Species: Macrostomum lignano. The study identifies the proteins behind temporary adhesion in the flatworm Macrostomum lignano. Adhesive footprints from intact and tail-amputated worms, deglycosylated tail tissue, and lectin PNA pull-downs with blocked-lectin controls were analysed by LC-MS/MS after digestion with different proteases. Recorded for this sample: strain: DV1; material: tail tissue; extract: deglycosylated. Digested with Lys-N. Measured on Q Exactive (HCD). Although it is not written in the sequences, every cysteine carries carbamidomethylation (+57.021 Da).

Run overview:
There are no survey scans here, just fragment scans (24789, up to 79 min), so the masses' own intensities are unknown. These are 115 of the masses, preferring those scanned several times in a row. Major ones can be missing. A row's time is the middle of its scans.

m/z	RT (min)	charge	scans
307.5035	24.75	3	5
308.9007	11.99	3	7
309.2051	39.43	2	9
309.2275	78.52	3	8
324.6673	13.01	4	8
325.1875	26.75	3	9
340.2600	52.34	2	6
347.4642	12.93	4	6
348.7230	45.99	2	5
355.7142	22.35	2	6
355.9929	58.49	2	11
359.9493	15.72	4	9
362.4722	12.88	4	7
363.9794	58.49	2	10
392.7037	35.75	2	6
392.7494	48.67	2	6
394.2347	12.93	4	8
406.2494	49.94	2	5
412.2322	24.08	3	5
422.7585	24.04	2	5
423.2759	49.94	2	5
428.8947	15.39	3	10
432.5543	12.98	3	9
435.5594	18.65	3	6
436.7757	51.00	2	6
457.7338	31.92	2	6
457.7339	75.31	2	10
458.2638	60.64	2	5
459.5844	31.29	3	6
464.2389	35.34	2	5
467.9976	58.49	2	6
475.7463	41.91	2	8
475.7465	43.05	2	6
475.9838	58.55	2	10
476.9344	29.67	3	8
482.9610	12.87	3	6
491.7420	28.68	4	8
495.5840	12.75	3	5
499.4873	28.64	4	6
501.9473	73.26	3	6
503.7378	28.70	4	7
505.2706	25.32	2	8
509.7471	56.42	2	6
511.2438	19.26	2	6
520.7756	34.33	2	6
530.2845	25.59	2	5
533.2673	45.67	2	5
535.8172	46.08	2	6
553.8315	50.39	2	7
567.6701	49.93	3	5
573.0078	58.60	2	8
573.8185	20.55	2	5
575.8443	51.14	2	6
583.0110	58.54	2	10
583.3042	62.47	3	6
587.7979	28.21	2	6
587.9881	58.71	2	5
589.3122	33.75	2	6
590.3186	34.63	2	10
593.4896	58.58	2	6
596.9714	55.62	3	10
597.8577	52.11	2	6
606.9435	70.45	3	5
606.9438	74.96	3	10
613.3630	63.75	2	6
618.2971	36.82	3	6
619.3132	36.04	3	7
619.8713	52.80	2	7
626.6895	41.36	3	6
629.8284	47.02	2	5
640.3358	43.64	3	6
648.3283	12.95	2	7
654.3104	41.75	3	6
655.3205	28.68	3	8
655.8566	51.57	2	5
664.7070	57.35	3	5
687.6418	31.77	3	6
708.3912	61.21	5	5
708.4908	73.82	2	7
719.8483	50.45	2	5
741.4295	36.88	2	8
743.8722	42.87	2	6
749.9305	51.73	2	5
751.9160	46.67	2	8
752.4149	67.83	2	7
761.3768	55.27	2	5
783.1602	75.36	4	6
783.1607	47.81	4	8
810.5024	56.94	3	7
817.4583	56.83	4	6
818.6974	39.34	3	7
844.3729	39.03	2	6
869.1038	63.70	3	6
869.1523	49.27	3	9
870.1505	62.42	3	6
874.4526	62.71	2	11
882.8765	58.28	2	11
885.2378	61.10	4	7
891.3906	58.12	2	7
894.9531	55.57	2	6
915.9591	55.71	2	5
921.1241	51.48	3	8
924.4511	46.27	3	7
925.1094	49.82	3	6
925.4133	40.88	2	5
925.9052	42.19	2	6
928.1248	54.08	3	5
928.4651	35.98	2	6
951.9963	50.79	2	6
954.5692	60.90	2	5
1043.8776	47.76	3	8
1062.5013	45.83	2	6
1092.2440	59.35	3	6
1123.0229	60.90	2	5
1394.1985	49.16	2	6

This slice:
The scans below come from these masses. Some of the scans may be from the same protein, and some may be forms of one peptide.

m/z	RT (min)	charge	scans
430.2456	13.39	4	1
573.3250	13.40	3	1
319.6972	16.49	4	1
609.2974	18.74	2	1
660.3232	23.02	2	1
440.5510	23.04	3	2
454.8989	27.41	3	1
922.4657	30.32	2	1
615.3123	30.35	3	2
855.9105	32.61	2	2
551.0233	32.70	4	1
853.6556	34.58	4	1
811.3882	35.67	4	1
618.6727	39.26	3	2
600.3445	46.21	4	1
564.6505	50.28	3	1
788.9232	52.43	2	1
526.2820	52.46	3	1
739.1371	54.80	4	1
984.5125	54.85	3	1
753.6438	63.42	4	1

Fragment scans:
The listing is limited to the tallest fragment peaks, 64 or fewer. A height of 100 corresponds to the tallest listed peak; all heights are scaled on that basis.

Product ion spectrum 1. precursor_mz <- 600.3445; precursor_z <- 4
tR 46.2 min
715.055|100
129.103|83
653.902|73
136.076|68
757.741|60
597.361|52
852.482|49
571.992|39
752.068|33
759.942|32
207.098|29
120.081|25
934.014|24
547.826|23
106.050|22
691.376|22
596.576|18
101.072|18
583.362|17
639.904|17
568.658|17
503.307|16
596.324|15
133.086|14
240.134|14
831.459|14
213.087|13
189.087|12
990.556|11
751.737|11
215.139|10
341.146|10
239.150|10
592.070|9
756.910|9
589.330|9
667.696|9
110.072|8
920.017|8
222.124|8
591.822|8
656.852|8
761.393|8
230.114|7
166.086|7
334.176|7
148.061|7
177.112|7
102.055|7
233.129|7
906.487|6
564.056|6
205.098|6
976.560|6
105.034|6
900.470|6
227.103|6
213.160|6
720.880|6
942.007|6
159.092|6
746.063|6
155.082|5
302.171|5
Assignments: 106.050 [y1] | 207.098 [y2] | 547.826 [b9++] | 597.361 [b10++] | 653.902 [b11++] | 759.942 [b13++] | 852.482 [b15++] | 568.658 [b15+++] | 934.014 [b16++] | 990.556 [b17++] | 189.087 [y2-H2O] | 302.171 [y3-H2O] | 334.176 [GYL internal] | 341.146 [PDQ internal] | 101.072 [immonium Q] | 102.055 [immonium E] | 136.076 [immonium Y]
Sequences that fit:
* KNRRTPEVLVLPDQGYLVLTS | fairly high
From: Choline-specific glycerophosphodiester phosphodiesterase (A0A1I8H347)

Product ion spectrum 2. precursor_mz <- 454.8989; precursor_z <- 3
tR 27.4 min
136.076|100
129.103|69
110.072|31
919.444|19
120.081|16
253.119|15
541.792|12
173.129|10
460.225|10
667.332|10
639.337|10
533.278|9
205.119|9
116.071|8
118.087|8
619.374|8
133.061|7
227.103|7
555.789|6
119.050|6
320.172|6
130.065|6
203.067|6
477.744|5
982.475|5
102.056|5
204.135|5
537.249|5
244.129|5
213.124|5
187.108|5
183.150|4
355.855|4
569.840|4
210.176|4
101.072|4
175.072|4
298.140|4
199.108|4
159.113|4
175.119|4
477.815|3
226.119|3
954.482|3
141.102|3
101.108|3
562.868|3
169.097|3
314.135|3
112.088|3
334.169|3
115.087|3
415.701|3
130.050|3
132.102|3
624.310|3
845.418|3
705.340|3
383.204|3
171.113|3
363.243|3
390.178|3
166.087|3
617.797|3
Assignments: 253.119 [y2] | 390.178 [y3] | 537.249 [y4] | 919.444 [y7] | 460.225 [y7++] | 617.797 [y10++] | 244.129 [b2] | 166.087 [b3++] | 555.789 [b9++] | 226.119 [b2-H2O] | 227.103 [b2-NH3] | 314.135 [b3-NH3] | 101.108 [a1] | 175.072 [DS-CO internal] | 203.067 [DS internal] | 383.204 [PER internal] | 667.332 [PERFH internal] | 102.056 [immonium E] | 110.072 [immonium H] | 112.088 [immonium R-NH3] | 120.081 [immonium F] | 136.076 [immonium Y]
Sequences that fit:
* KDSLPERFHYA | high
From: Choline-specific glycerophosphodiester phosphodiesterase (A0A1I8H347)

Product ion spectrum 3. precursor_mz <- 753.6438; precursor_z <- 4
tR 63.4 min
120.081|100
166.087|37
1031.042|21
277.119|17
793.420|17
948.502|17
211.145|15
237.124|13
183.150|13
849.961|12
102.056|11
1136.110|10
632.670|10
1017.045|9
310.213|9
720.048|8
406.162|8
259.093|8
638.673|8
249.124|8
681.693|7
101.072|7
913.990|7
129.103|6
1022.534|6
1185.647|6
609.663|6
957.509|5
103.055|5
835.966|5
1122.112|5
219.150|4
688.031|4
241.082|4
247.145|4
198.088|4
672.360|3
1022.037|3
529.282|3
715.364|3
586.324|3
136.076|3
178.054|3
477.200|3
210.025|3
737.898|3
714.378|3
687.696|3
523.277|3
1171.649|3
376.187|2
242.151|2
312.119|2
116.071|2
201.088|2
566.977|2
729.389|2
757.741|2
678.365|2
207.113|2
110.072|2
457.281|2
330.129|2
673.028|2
Assignments: 166.087 [y1] | 237.124 [y2] | 729.389 [b13++] | 793.420 [b14++] | 529.282 [b14+++] | 849.961 [b15++] | 566.977 [b15+++] | 913.990 [b16++] | 609.663 [b16+++] | 957.509 [b17++] | 638.673 [b17+++] | 1031.042 [b18++] | 687.696 [b18+++] | 720.048 [b19+++] | 1136.110 [b20++] | 757.741 [b20+++] | 1185.647 [b21++] | 477.200 [y4-H2O] | 948.502 [b17-H2O++] | 1022.037 [b18-H2O++] | 1022.534 [b18-NH3++] | 183.150 [PI-CO internal] | 201.088 [EA internal] | 211.145 [PI internal] | 219.150 [VF-CO internal] | 241.082 [EE-H2O internal] | 242.151 [QL internal] | 247.145 [VF internal] | 249.124 [FE-CO internal] | 259.093 [EE internal] | 277.119 [FE internal] | 310.213 [PIV internal] | 312.119 [EEA-H2O internal] | 330.129 [EEA internal] | 376.187 [VFE internal] | 406.162 [FEE internal] | 457.281 [FPIV internal] | 586.324 [PIVFE internal] | 715.364 [PIVFEE internal] | 101.072 [immonium Q] | 102.056 [immonium E] | 120.081 [immonium F] | 688.031 [b18+++ isotope]
Sequences that fit:
* KDSGRDLVRLTESQLQSFPIVFEEAF | fairly high
From: ATP synthase subunit b (A0A1I8IAH4)

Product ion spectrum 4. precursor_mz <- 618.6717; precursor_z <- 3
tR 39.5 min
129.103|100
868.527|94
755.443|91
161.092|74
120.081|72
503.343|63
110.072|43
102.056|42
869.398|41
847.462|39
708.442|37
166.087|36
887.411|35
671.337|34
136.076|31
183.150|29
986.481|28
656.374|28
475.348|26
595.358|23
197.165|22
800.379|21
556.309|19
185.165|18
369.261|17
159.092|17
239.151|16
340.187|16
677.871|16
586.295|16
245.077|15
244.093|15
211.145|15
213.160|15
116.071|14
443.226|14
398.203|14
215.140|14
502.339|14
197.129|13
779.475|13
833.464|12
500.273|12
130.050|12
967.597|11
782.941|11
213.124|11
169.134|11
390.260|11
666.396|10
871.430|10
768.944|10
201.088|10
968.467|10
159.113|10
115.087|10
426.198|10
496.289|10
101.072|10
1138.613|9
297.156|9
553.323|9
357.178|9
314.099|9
Assignments: 161.092 [y2] | 500.273 [y5] | 656.374 [y6] | 755.443 [y7] | 868.527 [y8] | 967.597 [y9] | 443.226 [b4] | 556.309 [b5] | 671.337 [b6] | 800.379 [b7] | 887.411 [b8] | 986.481 [b9] | 677.871 [b12++] | 782.941 [b14++] | 847.462 [b15++] | 297.156 [b3-NH3] | 426.198 [b4-NH3] | 869.398 [b8-H2O] | 968.467 [b9-H2O] | 340.187 [PIE internal] | 357.178 [NEL internal] | 369.261 [IVR internal] | 496.289 [RPIE internal] | 102.056 [immonium E]
Sequences that fit:
* KANELDESVIVRPIEAA | high
From: ATP synthase subunit b (A0A1I8IAH4)

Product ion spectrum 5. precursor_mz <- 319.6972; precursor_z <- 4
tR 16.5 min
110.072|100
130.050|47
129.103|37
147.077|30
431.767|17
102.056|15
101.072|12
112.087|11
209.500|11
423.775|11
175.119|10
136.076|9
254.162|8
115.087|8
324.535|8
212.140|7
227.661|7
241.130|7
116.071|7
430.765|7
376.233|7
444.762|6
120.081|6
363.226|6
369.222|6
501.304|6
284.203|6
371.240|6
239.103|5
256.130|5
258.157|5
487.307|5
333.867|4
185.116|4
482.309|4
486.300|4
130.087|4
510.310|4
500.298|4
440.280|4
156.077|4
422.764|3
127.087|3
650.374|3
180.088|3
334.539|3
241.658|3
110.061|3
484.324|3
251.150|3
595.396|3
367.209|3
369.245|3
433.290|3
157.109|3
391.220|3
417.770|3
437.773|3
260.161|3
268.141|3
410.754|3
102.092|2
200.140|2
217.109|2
Assignments: -
Sequences that fit: unassigned

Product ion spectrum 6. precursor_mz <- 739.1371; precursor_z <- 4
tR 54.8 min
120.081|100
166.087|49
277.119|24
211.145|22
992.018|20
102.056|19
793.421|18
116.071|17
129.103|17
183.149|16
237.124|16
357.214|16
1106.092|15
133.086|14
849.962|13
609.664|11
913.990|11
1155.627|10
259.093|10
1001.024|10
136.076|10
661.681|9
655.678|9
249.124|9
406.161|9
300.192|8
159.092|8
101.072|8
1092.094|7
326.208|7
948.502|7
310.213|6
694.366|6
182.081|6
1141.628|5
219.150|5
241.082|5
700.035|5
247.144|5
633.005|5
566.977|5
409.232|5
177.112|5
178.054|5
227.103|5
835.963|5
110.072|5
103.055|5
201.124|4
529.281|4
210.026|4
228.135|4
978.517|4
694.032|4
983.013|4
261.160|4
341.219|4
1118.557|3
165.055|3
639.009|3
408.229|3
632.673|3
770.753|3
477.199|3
Assignments: 166.087 [y1] | 237.124 [y2] | 793.421 [b14++] | 529.281 [b14+++] | 849.962 [b15++] | 566.977 [b15+++] | 913.990 [b16++] | 609.664 [b16+++] | 1001.024 [b18++] | 700.035 [b19+++] | 1106.092 [b20++] | 1155.627 [b21++] | 770.753 [b21+++] | 477.199 [y4-H2O] | 227.103 [b2-NH3] | 948.502 [b17-H2O++] | 992.018 [b18-H2O++] | 183.149 [PI-CO internal] | 211.145 [PI internal] | 219.150 [VF-CO internal] | 241.082 [EE-H2O internal] | 247.144 [VF internal] | 249.124 [FE-CO internal] | 259.093 [EE internal] | 277.119 [FE internal] | 310.213 [PIV internal] | 406.161 [FEE internal] | 101.072 [immonium Q] | 102.056 [immonium E] | 120.081 [immonium F]
Sequences that fit:
* KDSGRDLVRLTESQLQSSPIVFEEAF isolated at M+2 | fairly high
From: a variant or close relative of ATP synthase subunit b (A0A1I8IAH4)

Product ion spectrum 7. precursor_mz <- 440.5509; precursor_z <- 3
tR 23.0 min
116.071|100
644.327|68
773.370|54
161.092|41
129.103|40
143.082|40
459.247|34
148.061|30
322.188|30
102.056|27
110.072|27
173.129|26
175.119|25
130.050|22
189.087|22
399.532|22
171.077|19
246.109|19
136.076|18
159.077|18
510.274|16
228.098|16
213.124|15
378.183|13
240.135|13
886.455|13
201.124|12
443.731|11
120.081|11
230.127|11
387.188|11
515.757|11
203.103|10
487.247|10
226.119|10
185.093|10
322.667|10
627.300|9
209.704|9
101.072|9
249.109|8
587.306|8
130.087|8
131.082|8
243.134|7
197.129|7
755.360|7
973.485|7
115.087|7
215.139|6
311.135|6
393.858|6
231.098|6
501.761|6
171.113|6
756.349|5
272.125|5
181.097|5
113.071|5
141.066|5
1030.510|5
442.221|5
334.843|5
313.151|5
Assignments: 175.119 [y1] | 322.188 [y2] | 459.247 [y3] | 230.127 [y3++] | 587.306 [y4] | 644.327 [y5] | 322.667 [y5++] | 773.370 [y6] | 387.188 [y6++] | 886.455 [y7] | 443.731 [y7++] | 973.485 [y8] | 487.247 [y8++] | 1030.510 [y9] | 515.757 [y9++] | 189.087 [b2] | 442.221 [y3-NH3] | 627.300 [y5-NH3] | 755.360 [y6-H2O] | 756.349 [y6-NH3] | 378.183 [y6-H2O++] | 171.077 [b2-H2O] | 272.125 [b3-H2O] | 161.092 [a2] | 131.082 [TG-CO internal] | 141.066 [TG-H2O internal] | 159.077 [TG internal] | 173.129 [SL-CO internal] | 185.093 [TT-H2O internal] | 201.124 [SL internal] | 203.103 [TT internal] | 215.139 [LE-CO internal] | 228.098 [TGS-H2O internal] | 243.134 [LE internal] | 246.109 [TGS internal] | 101.072 [immonium Q] | 102.056 [immonium E] | 110.072 [immonium H] | 120.081 [immonium F]
Sequences that fit:
* STTGSLEGQHFR | high
From: SUI1 domain-containing protein (A0A1I8FFB9)

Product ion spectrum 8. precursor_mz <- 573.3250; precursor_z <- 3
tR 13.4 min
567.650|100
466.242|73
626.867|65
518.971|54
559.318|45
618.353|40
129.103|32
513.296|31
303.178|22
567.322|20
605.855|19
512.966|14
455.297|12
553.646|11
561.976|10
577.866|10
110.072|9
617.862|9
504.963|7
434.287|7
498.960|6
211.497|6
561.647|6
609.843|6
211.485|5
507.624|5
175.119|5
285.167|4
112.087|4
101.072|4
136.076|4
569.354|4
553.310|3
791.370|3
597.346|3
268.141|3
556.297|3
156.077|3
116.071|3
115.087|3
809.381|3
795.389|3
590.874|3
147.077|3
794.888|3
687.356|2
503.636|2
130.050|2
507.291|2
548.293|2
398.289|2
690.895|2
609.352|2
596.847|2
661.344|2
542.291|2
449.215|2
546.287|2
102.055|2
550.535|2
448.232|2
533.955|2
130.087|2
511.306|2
Assignments: 466.242 [y3] | 809.381 [y6] | 398.289 [b3] | 455.297 [b7++] | 569.354 [b9++] | 626.867 [b10++] | 690.895 [b11++] | 448.232 [y3-H2O] | 449.215 [y3-NH3] | 791.370 [y6-H2O] | 511.306 [b8-NH3++] | 617.862 [b10-H2O++] | 618.353 [b10-NH3++] | 567.322 [precursor-H2O+++] | 567.650 [precursor-NH3+++] | 285.167 [RQ internal] | 101.072 [immonium Q] | 102.055 [immonium E] | 112.087 [immonium R-NH3] | 136.076 [immonium Y]
Sequences that fit:
* KIRARQREVDQRY | fairly high
From: Spectrin alpha chain (A0A1I8HD84)

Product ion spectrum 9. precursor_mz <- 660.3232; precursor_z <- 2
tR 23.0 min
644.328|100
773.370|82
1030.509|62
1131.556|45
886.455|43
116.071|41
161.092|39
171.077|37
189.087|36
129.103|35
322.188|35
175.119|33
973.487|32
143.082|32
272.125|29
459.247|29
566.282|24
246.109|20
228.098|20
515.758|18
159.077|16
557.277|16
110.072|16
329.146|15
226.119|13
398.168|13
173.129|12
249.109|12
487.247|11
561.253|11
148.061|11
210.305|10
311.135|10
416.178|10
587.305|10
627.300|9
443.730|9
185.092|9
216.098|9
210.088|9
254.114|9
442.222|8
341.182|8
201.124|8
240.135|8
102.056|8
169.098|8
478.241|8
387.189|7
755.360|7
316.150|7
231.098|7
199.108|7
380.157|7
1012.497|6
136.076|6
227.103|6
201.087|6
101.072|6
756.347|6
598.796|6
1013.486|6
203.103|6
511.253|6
The same neutral mass as scan 7, at another charge and at about the same time. The peaks in common include scan 7's y6, y6++, y7, y7++, y8, y8++, y9 and y9++.
Assignments: 175.119 [y1] | 322.188 [y2] | 459.247 [y3] | 587.305 [y4] | 644.328 [y5] | 773.370 [y6] | 387.189 [y6++] | 886.455 [y7] | 443.730 [y7++] | 973.487 [y8] | 487.247 [y8++] | 1030.509 [y9] | 515.758 [y9++] | 1131.556 [y10] | 566.282 [y10++] | 189.087 [b2] | 442.222 [y3-NH3] | 627.300 [y5-NH3] | 755.360 [y6-H2O] | 756.347 [y6-NH3] | 478.241 [y8-H2O++] | 1012.497 [y9-H2O] | 1013.486 [y9-NH3] | 557.277 [y10-H2O++] | 171.077 [b2-H2O] | 272.125 [b3-H2O] | 329.146 [b4-H2O] | 416.178 [b5-H2O] | 161.092 [a2] | 159.077 [TG internal] | 173.129 [SL-CO internal] | 185.092 [TT-H2O internal] | 201.124 [SL internal] | 203.103 [TT internal] | 228.098 [TGS-H2O internal] | 246.109 [TGS internal] | 101.072 [immonium Q] | 102.056 [immonium E] | 110.072 [immonium H]
Sequences that fit:
* STTGSLEGQHFR | high
From: SUI1 domain-containing protein (A0A1I8FFB9)

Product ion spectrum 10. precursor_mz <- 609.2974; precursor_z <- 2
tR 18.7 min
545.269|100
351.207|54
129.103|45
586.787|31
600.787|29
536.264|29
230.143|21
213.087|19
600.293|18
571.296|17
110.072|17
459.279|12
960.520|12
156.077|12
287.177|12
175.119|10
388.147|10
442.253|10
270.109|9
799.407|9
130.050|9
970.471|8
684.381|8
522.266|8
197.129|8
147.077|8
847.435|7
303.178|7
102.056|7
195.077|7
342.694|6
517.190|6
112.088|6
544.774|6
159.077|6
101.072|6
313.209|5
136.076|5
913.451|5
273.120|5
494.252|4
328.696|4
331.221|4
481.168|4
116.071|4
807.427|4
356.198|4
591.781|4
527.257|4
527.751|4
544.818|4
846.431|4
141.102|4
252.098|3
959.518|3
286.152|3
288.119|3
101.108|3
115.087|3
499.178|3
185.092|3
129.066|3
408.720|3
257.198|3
Assignments: 147.077 [y1] | 303.178 [y2] | 459.279 [y3] | 351.207 [y5++] | 408.720 [y6++] | 494.252 [y8++] | 544.774 [y9++] | 130.050 [b1] | 288.119 [b3] | 517.190 [b5] | 536.264 [b9++] | 129.066 [y1-H2O] | 286.152 [y2-NH3] | 442.253 [y3-NH3] | 571.296 [y4-NH3] | 684.381 [y5-NH3] | 342.694 [y5-NH3++] | 799.407 [y6-NH3] | 913.451 [y7-NH3] | 970.471 [y8-NH3] | 213.087 [b2-H2O] | 270.109 [b3-H2O] | 499.178 [b5-H2O] | 527.257 [b9-H2O++] | 527.751 [b9-NH3++] | 102.056 [a1] | 600.293 [precursor-H2O++] | 600.787 [precursor-NH3++] | 159.077 [TG internal] | 273.120 [TGN internal] | 313.209 [RR internal] | 388.147 [TGND internal] | 101.072 [immonium Q] | 112.088 [immonium R-NH3]
Sequences that fit:
* [Acetyl]-STGNDIERRQ | high
From: Cupin_8 domain-containing protein (A0A1I8HGB8)

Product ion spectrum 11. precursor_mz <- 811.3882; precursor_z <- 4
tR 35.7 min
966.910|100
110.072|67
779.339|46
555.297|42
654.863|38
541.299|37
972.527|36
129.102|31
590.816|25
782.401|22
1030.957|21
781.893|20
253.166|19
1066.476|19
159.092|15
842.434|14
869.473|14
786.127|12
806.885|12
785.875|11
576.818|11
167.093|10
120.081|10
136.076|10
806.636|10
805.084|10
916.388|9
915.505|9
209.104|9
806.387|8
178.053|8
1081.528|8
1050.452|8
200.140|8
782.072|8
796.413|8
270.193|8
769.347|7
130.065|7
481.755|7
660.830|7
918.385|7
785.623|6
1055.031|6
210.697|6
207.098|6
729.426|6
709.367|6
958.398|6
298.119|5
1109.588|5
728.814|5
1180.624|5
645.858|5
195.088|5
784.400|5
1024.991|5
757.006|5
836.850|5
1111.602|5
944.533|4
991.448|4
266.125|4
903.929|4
Assignments: -
Sequences that fit: unidentified

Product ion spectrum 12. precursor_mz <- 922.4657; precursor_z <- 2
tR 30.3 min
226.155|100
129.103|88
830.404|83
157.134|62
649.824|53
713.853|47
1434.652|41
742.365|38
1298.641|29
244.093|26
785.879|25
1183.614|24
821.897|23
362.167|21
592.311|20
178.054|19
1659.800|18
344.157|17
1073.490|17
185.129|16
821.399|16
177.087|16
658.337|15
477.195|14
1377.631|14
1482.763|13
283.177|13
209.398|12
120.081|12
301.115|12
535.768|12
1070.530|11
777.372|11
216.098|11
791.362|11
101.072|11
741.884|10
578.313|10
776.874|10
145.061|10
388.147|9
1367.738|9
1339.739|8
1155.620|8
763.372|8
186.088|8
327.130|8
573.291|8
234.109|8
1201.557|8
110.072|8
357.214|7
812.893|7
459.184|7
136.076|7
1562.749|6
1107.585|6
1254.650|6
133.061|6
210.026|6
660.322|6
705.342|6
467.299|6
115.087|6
Assignments: 177.087 [y2] | 234.109 [y3] | 362.167 [y4] | 477.195 [y5] | 1377.631 [y12] | 1434.652 [y13] | 1562.749 [y14] | 1659.800 [y15] | 830.404 [y15++] | 185.129 [b2] | 467.299 [b5] | 1107.585 [b10] | 1254.650 [b11] | 1367.738 [b12] | 1482.763 [b13] | 741.884 [b13++] | 216.098 [y3-H2O] | 344.157 [y4-H2O] | 459.184 [y5-H2O] | 821.399 [y15-H2O++] | 821.897 [y15-NH3++] | 157.134 [a2] | 1339.739 [a12] | 283.177 [PKG internal] | 301.115 [DQG internal] | 388.147 [DQGS internal] | 101.072 [immonium Q] | 120.081 [immonium F]
Sequences that fit:
* AIPKGPEREEFIDQGSA | high
From: ATP synthase subunit b (A0A1I8IAH4)

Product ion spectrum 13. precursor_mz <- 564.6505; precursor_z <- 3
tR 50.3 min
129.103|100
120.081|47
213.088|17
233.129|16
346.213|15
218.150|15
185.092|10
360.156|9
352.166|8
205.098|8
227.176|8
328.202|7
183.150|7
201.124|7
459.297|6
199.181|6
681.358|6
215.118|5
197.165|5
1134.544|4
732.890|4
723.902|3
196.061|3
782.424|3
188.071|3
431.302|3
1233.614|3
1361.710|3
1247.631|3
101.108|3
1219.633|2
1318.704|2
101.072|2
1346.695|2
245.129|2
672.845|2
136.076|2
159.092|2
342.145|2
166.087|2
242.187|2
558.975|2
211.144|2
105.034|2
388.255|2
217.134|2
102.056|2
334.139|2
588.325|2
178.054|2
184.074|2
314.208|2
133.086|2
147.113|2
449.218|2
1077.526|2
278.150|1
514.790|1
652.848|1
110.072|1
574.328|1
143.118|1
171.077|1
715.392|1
Assignments: 218.150 [y2] | 388.255 [y4] | 732.890 [y13++] | 782.424 [y14++] | 514.790 [b9++] | 588.325 [b10++] | 652.848 [b11++] | 1361.710 [b12] | 681.358 [b12++] | 201.124 [y2-NH3] | 314.208 [y3-NH3] | 211.144 [b2-NH3] | 672.845 [b12-NH3++] | 101.108 [a1] | 558.975 [precursor-NH3+++] | 334.139 [FEG internal] | 102.056 [immonium E] | 120.081 [immonium F]
Sequences that fit:
* KVDDTIRSLFEGLKA | high
From: Choline-specific glycerophosphodiester phosphodiesterase (A0A1I8H347)

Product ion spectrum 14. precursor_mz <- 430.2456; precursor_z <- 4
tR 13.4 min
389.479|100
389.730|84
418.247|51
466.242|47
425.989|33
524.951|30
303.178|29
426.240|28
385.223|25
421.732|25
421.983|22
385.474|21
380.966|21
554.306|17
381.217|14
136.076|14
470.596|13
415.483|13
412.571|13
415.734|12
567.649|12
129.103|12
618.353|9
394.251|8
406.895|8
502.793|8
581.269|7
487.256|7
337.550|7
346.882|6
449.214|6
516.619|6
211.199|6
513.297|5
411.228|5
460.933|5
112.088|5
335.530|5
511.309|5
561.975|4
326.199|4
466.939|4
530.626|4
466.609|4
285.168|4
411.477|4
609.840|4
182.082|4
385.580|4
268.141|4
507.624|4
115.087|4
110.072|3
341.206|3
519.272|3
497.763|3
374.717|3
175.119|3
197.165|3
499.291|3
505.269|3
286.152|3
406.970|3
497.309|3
Assignments: 182.082 [y1] | 466.242 [y3] | 581.269 [y4] | 530.626 [y12+++] | 346.882 [b8+++] | 418.247 [b10+++] | 460.933 [b11+++] | 449.214 [y3-NH3] | 511.309 [b8-NH3++] | 618.353 [b10-NH3++] | 425.989 [precursor-NH3++++] | 385.223 [REV internal] | 112.088 [immonium R-NH3] | 136.076 [immonium Y] | 426.240 [precursor-NH3++++ isotope]
Sequences that fit:
* KIRARQREVDQRY | high
From: Spectrin alpha chain (A0A1I8HD84)

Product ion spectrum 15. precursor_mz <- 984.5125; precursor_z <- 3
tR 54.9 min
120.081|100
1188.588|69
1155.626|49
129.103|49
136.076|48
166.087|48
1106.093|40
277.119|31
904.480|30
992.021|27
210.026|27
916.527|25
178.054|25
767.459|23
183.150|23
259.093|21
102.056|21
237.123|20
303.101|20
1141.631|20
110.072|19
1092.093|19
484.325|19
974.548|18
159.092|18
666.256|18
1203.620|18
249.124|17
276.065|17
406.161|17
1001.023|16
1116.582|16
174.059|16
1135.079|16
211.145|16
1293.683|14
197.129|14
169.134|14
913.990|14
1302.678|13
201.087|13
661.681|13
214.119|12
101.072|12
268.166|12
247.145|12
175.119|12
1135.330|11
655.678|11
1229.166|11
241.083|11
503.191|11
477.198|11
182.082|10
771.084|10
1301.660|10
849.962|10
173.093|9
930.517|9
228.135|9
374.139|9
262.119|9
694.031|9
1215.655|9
Assignments: 166.087 [y1] | 237.123 [y2] | 849.962 [b15++] | 913.990 [b16++] | 1001.023 [b18++] | 1106.093 [b20++] | 1155.626 [b21++] | 1229.166 [b22++] | 1293.683 [b23++] | 477.198 [y4-H2O] | 1302.678 [y23-NH3++] | 992.021 [b18-H2O++] | 406.161 [FEE internal] | 101.072 [immonium Q] | 102.056 [immonium E] | 120.081 [immonium F]
Sequences that fit:
* KDSGRDLVRLTESQLQSSPIVFEEAF | fairly high
From: a variant or close relative of ATP synthase subunit b (A0A1I8IAH4)

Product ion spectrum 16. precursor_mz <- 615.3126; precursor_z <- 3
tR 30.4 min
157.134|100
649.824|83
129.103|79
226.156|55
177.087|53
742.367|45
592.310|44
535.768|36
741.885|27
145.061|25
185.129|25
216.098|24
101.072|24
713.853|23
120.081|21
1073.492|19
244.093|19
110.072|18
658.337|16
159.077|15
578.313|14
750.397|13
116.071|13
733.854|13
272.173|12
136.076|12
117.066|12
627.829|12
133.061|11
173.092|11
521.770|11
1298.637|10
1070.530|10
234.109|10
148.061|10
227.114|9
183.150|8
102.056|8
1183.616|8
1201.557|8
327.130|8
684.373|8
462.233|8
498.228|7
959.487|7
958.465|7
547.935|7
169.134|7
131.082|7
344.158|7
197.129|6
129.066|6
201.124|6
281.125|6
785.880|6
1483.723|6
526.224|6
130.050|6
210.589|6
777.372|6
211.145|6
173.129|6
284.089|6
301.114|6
Same neutral mass as scan 12, at another charge and at about the same time. The peaks in common include that scan's b2, b13++, y2 and y3.
Assignments: 177.087 [y2] | 234.109 [y3] | 185.129 [b2] | 627.829 [b11++] | 684.373 [b12++] | 741.885 [b13++] | 159.077 [y2-H2O] | 216.098 [y3-H2O] | 344.158 [y4-H2O] | 197.129 [b4-NH3++] | 157.134 [a2] | 301.114 [DQG internal] | 101.072 [immonium Q] | 102.056 [immonium E] | 120.081 [immonium F]
Sequences that fit:
* AIPKGPEREEFIDQGSA | fairly high
From: ATP synthase subunit b (A0A1I8IAH4)

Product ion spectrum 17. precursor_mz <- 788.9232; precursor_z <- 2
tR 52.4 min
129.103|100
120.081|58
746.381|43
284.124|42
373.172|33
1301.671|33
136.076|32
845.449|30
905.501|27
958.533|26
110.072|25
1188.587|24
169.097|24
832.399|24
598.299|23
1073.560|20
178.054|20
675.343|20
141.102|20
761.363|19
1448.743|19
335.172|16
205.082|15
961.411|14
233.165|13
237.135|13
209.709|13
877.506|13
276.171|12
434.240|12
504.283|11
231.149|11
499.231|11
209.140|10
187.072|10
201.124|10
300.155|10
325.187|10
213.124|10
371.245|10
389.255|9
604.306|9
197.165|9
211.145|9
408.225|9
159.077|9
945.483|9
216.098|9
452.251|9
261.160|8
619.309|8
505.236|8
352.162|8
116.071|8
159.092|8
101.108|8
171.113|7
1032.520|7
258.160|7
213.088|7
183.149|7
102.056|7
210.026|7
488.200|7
Assignments: 505.236 [y5] | 604.306 [y6] | 675.343 [y7] | 746.381 [y8] | 845.449 [y9] | 958.533 [y10] | 1073.560 [y11] | 1188.587 [y12] | 1301.671 [y13] | 1448.743 [y14] | 276.171 [b2] | 389.255 [b3] | 504.283 [b4] | 619.309 [b5] | 159.077 [y2-H2O] | 216.098 [y3-H2O] | 258.160 [b2-H2O] | 371.245 [b3-H2O] | 101.108 [a1] | 120.081 [immonium F]
Sequences that fit:
* KFLDDLVAAVRDGSA | high
From: Cupin_8 domain-containing protein (A0A1I8HGB8)

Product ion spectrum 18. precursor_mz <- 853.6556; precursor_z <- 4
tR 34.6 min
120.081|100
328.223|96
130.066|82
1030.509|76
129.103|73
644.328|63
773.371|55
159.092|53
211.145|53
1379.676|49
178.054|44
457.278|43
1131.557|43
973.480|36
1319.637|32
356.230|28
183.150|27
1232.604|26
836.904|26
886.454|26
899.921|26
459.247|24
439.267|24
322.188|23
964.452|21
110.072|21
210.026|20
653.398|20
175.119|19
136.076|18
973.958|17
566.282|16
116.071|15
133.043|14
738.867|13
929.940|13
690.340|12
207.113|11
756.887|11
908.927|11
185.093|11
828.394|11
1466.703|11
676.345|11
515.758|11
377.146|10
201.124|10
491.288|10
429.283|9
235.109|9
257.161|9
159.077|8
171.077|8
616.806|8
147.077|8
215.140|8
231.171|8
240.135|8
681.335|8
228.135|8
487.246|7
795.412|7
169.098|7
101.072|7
Relative to scan 9, this peptide measures about 2091.96 Da heavier. Shared peaks include that scan's y6, y7, y8, y8++, y9, y9++, y10 and y10++.
Assignments: 175.119 [y1] | 322.188 [y2] | 459.247 [y3] | 644.328 [y5] | 773.371 [y6] | 886.454 [y7] | 973.480 [y8] | 487.246 [y8++] | 1030.509 [y9] | 515.758 [y9++] | 1131.557 [y10] | 566.282 [y10++] | 1232.604 [y11] | 616.806 [y11++] | 1319.637 [y12] | 1466.703 [y13] | 257.161 [b3] | 356.230 [b4] | 457.278 [b5] | 653.398 [b7] | 756.887 [b15++] | 836.904 [b16++] | 929.940 [b17++] | 169.098 [b2-NH3] | 240.135 [b3-NH3] | 439.267 [b5-H2O] | 676.345 [b13-NH3++] | 828.394 [b16-NH3++] | 964.452 [b18-H2O++] | 429.283 [a5] | 159.077 [TG internal] | 201.124 [VT internal] | 207.113 [SF-CO internal] | 228.135 [GAV internal] | 235.109 [SF internal] | 101.072 [immonium Q] | 110.072 [immonium H] | 120.081 [immonium F] | 133.043 [immonium C(cam)] | 159.092 [immonium W]
Sequences that fit:
* KGAVTPVKNQGQCGSCWSFSTTGSLEGQHFR | high
From: SUI1 domain-containing protein (A0A1I8FFB9)

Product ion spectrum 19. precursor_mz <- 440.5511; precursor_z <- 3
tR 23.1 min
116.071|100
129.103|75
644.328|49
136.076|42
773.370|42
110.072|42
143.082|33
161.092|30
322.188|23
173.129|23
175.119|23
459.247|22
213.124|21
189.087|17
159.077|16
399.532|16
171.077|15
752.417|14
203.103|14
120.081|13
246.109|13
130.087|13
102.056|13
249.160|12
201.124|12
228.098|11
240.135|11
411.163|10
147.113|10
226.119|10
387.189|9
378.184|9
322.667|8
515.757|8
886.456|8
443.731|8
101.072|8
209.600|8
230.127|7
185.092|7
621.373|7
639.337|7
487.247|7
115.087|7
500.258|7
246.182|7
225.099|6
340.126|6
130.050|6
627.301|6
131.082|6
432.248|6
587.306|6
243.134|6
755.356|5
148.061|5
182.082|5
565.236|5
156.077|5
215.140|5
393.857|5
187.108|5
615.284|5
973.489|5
The same neutral mass as scan 9, in a different charge state and at about the same time. Recurring here: that scan's y5, y6, y6++, y7, y7++, y8, y8++ and y9++.
Assignments: 175.119 [y1] | 322.188 [y2] | 459.247 [y3] | 230.127 [y3++] | 587.306 [y4] | 644.328 [y5] | 322.667 [y5++] | 773.370 [y6] | 387.189 [y6++] | 886.456 [y7] | 443.731 [y7++] | 973.489 [y8] | 487.247 [y8++] | 515.757 [y9++] | 189.087 [b2] | 627.301 [y5-NH3] | 755.356 [y6-H2O] | 378.184 [y6-H2O++] | 171.077 [b2-H2O] | 161.092 [a2] | 228.098 [TGS-H2O internal] | 246.109 [TGS internal] | 101.072 [immonium Q] | 102.056 [immonium E] | 110.072 [immonium H] | 120.081 [immonium F]
Sequences that fit:
* STTGSLEGQHFR | high
From: SUI1 domain-containing protein (A0A1I8FFB9)

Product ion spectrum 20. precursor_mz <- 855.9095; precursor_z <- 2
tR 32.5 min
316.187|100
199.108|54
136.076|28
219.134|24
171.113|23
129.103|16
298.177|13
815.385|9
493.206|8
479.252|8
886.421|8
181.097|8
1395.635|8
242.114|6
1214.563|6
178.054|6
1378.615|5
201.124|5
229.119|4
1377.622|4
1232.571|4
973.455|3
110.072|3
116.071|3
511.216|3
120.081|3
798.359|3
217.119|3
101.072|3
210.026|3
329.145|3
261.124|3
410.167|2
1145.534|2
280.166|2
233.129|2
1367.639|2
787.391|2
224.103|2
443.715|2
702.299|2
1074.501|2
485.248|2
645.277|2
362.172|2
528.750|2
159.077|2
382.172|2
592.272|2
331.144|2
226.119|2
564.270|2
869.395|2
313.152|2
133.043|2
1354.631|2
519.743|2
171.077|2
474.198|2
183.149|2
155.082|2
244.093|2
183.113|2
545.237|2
Assignments: 219.134 [y2] | 316.187 [y3] | 479.252 [y4] | 1354.631 [y13] | 485.248 [b4] | 645.277 [b5] | 702.299 [b6] | 815.385 [b7] | 886.421 [b8] | 443.715 [b8++] | 973.455 [b9] | 1074.501 [b10] | 1145.534 [b11] | 1232.571 [b12] | 1395.635 [b13] | 201.124 [y2-H2O] | 298.177 [y3-H2O] | 226.119 [b2-NH3] | 798.359 [b7-NH3] | 869.395 [b8-NH3] | 528.750 [b10-H2O++] | 564.270 [b11-H2O++] | 1214.563 [b12-H2O] | 1377.622 [b13-H2O] | 1378.615 [b13-NH3] | 787.391 [a7] | 1367.639 [a13] | 159.077 [AS internal] | 171.113 [GI internal] | 181.097 [PT-H2O internal] | 199.108 [PT internal] | 233.129 [YP-CO internal] | 261.124 [YP internal] | 331.144 [CGI internal] | 362.172 [YPT internal] | 101.072 [immonium Q] | 133.043 [immonium C(cam)] | 136.076 [immonium Y]
Sequences that fit:
* KNNQCGIASTASYPTV | high
From: SUI1 domain-containing protein (A0A1I8FFB9)

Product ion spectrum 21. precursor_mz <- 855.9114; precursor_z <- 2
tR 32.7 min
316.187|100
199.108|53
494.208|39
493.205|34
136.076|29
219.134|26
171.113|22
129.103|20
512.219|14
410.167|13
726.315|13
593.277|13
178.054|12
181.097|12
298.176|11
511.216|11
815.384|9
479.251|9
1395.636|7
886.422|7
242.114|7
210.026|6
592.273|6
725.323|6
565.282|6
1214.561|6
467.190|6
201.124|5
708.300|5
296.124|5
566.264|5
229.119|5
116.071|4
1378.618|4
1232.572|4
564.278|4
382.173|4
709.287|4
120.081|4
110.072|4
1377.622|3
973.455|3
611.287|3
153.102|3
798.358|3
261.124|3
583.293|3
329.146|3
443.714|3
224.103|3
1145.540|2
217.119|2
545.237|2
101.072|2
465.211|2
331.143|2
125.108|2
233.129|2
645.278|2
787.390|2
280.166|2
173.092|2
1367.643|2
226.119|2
The same precursor as scan 20 and at about the same time. The peaks in common include scan 20's b8++, b9, b11, b12, b13, y2, y3 and y4.
Assignments: 219.134 [y2] | 316.187 [y3] | 479.251 [y4] | 645.278 [b5] | 815.384 [b7] | 886.422 [b8] | 443.714 [b8++] | 973.455 [b9] | 1145.540 [b11] | 1232.572 [b12] | 1395.636 [b13] | 201.124 [y2-H2O] | 298.176 [y3-H2O] | 226.119 [b2-NH3] | 798.358 [b7-NH3] | 1214.561 [b12-H2O] | 1377.622 [b13-H2O] | 1378.618 [b13-NH3] | 787.390 [a7] | 1367.643 [a13] | 331.143 [CGI internal] | 101.072 [immonium Q] | 136.076 [immonium Y]
Sequences that fit:
* KNNQCGIASTASYPTV | high
From: SUI1 domain-containing protein (A0A1I8FFB9)

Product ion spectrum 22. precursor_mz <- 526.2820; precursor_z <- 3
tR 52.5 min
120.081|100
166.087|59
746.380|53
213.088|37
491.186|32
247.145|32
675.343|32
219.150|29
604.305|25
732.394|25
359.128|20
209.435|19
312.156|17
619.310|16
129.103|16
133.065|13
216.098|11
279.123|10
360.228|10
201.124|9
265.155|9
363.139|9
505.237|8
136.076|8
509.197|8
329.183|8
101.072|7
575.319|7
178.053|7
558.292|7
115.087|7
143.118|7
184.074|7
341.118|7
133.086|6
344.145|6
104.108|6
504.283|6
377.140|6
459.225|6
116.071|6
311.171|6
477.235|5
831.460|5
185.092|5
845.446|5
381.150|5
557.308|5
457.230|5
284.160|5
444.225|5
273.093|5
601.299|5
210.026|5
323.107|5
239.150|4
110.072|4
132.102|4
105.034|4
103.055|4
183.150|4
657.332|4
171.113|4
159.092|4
Same neutral mass as scan 17, in a different charge state and at about the same time. The peaks in common include that scan's b4, b5, y5, y6, y7, y8 and y9.
Assignments: 505.237 [y5] | 604.305 [y6] | 675.343 [y7] | 746.380 [y8] | 845.446 [y9] | 504.283 [b4] | 619.310 [b5] | 732.394 [b6] | 831.460 [b7] | 216.098 [y3-H2O] | 657.332 [y7-H2O] | 601.299 [b5-H2O] | 344.145 [LDD internal] | 457.230 [LDDL internal] | 120.081 [immonium F]
Sequences that fit:
* KFLDDLVAAVRDGSA | high
From: Cupin_8 domain-containing protein (A0A1I8HGB8)

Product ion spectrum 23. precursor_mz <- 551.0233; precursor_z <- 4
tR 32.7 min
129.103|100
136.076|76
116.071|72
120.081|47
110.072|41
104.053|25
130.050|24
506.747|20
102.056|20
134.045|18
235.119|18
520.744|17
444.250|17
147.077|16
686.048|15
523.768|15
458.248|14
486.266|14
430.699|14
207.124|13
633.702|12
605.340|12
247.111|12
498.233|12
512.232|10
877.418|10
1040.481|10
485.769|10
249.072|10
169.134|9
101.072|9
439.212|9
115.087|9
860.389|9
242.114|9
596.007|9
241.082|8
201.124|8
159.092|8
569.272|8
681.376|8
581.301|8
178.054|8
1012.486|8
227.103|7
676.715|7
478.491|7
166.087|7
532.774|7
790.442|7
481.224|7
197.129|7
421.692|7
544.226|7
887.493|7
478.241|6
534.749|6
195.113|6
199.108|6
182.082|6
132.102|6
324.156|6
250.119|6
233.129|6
Assignments: 116.071 [y1] | 247.111 [y2] | 481.224 [y4] | 532.774 [y9++] | 581.301 [y10++] | 877.418 [b7] | 439.212 [b7++] | 1040.481 [b8] | 520.744 [b8++] | 569.272 [b9++] | 227.103 [b2-NH3] | 498.233 [b4-NH3] | 860.389 [b7-NH3] | 430.699 [b7-NH3++] | 512.232 [b8-NH3++] | 1012.486 [a8] | 169.134 [PV-CO internal] | 195.113 [PP internal] | 197.129 [PV internal] | 207.124 [PH-CO internal] | 235.119 [PH internal] | 681.376 [PPVKMQ internal] | 101.072 [immonium Q] | 104.053 [immonium M] | 110.072 [immonium H] | 120.081 [immonium F] | 136.076 [immonium Y]
Sequences that fit:
* KDRDFTNYPPVKMQPHMP | fairly high
From: ATP synthase subunit b (A0A1I8IAH4)

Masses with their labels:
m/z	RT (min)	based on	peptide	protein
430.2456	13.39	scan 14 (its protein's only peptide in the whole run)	KIRARQREVDQRY	Spectrin alpha chain (A0A1I8HD84) (rests on one peptide)
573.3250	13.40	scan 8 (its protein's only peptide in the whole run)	KIRARQREVDQRY	Spectrin alpha chain (A0A1I8HD84) (rests on one peptide)
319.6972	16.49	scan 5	unassigned	-
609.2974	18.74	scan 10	[Acetyl]-STGNDIERRQ	Cupin_8 domain-containing protein (A0A1I8HGB8)
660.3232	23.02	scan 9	STTGSLEGQHFR	SUI1 domain-containing protein (A0A1I8FFB9)
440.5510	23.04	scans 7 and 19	STTGSLEGQHFR	SUI1 domain-containing protein (A0A1I8FFB9)
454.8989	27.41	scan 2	KDSLPERFHYA	Choline-specific glycerophosphodiester phosphodiesterase (A0A1I8H347)
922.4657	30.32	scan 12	AIPKGPEREEFIDQGSA	ATP synthase subunit b (A0A1I8IAH4)
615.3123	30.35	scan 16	AIPKGPEREEFIDQGSA	ATP synthase subunit b (A0A1I8IAH4)
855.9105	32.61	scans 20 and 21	KNNQCGIASTASYPTV	SUI1 domain-containing protein (A0A1I8FFB9)
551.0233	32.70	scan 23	KDRDFTNYPPVKMQPHMP	ATP synthase subunit b (A0A1I8IAH4)
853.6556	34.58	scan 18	KGAVTPVKNQGQCGSCWSFSTTGSLEGQHFR	SUI1 domain-containing protein (A0A1I8FFB9)
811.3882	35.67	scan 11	unassigned	-
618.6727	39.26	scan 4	KANELDESVIVRPIEAA	ATP synthase subunit b (A0A1I8IAH4)
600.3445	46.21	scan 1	KNRRTPEVLVLPDQGYLVLTS	Choline-specific glycerophosphodiester phosphodiesterase (A0A1I8H347)
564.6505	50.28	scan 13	KVDDTIRSLFEGLKA	Choline-specific glycerophosphodiester phosphodiesterase (A0A1I8H347)
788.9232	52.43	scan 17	KFLDDLVAAVRDGSA	Cupin_8 domain-containing protein (A0A1I8HGB8)
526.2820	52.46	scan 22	KFLDDLVAAVRDGSA	Cupin_8 domain-containing protein (A0A1I8HGB8)
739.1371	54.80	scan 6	KDSGRDLVRLTESQLQSSPIVFEEAF isolated at M+2	a variant or close relative of ATP synthase subunit b (A0A1I8IAH4)
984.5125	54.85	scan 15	KDSGRDLVRLTESQLQSSPIVFEEAF	a variant or close relative of ATP synthase subunit b (A0A1I8IAH4)
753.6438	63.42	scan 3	KDSGRDLVRLTESQLQSFPIVFEEAF	ATP synthase subunit b (A0A1I8IAH4)

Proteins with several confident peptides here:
- Scans 1, 2 and 13: 3 peptides of Choline-specific glycerophosphodiester phosphodiesterase (A0A1I8H347). These scans cover residues 215-229 and 307-338 of its 448 residues.
- Scans 3, 4, 6, 12, 15, 16 and 23: 5 peptides of ATP synthase subunit b (A0A1I8IAH4) or of its close relatives.
- Scans 7, 9, 18, 19, 20 and 21: 3 peptides of SUI1 domain-containing protein (A0A1I8FFB9). These scans cover residues 594-624 and 787-802 of its 802 residues.
- Scans 10, 17 and 22: 2 peptides of Cupin_8 domain-containing protein (A0A1I8HGB8). These scans cover residues 2-26 of its 358 residues.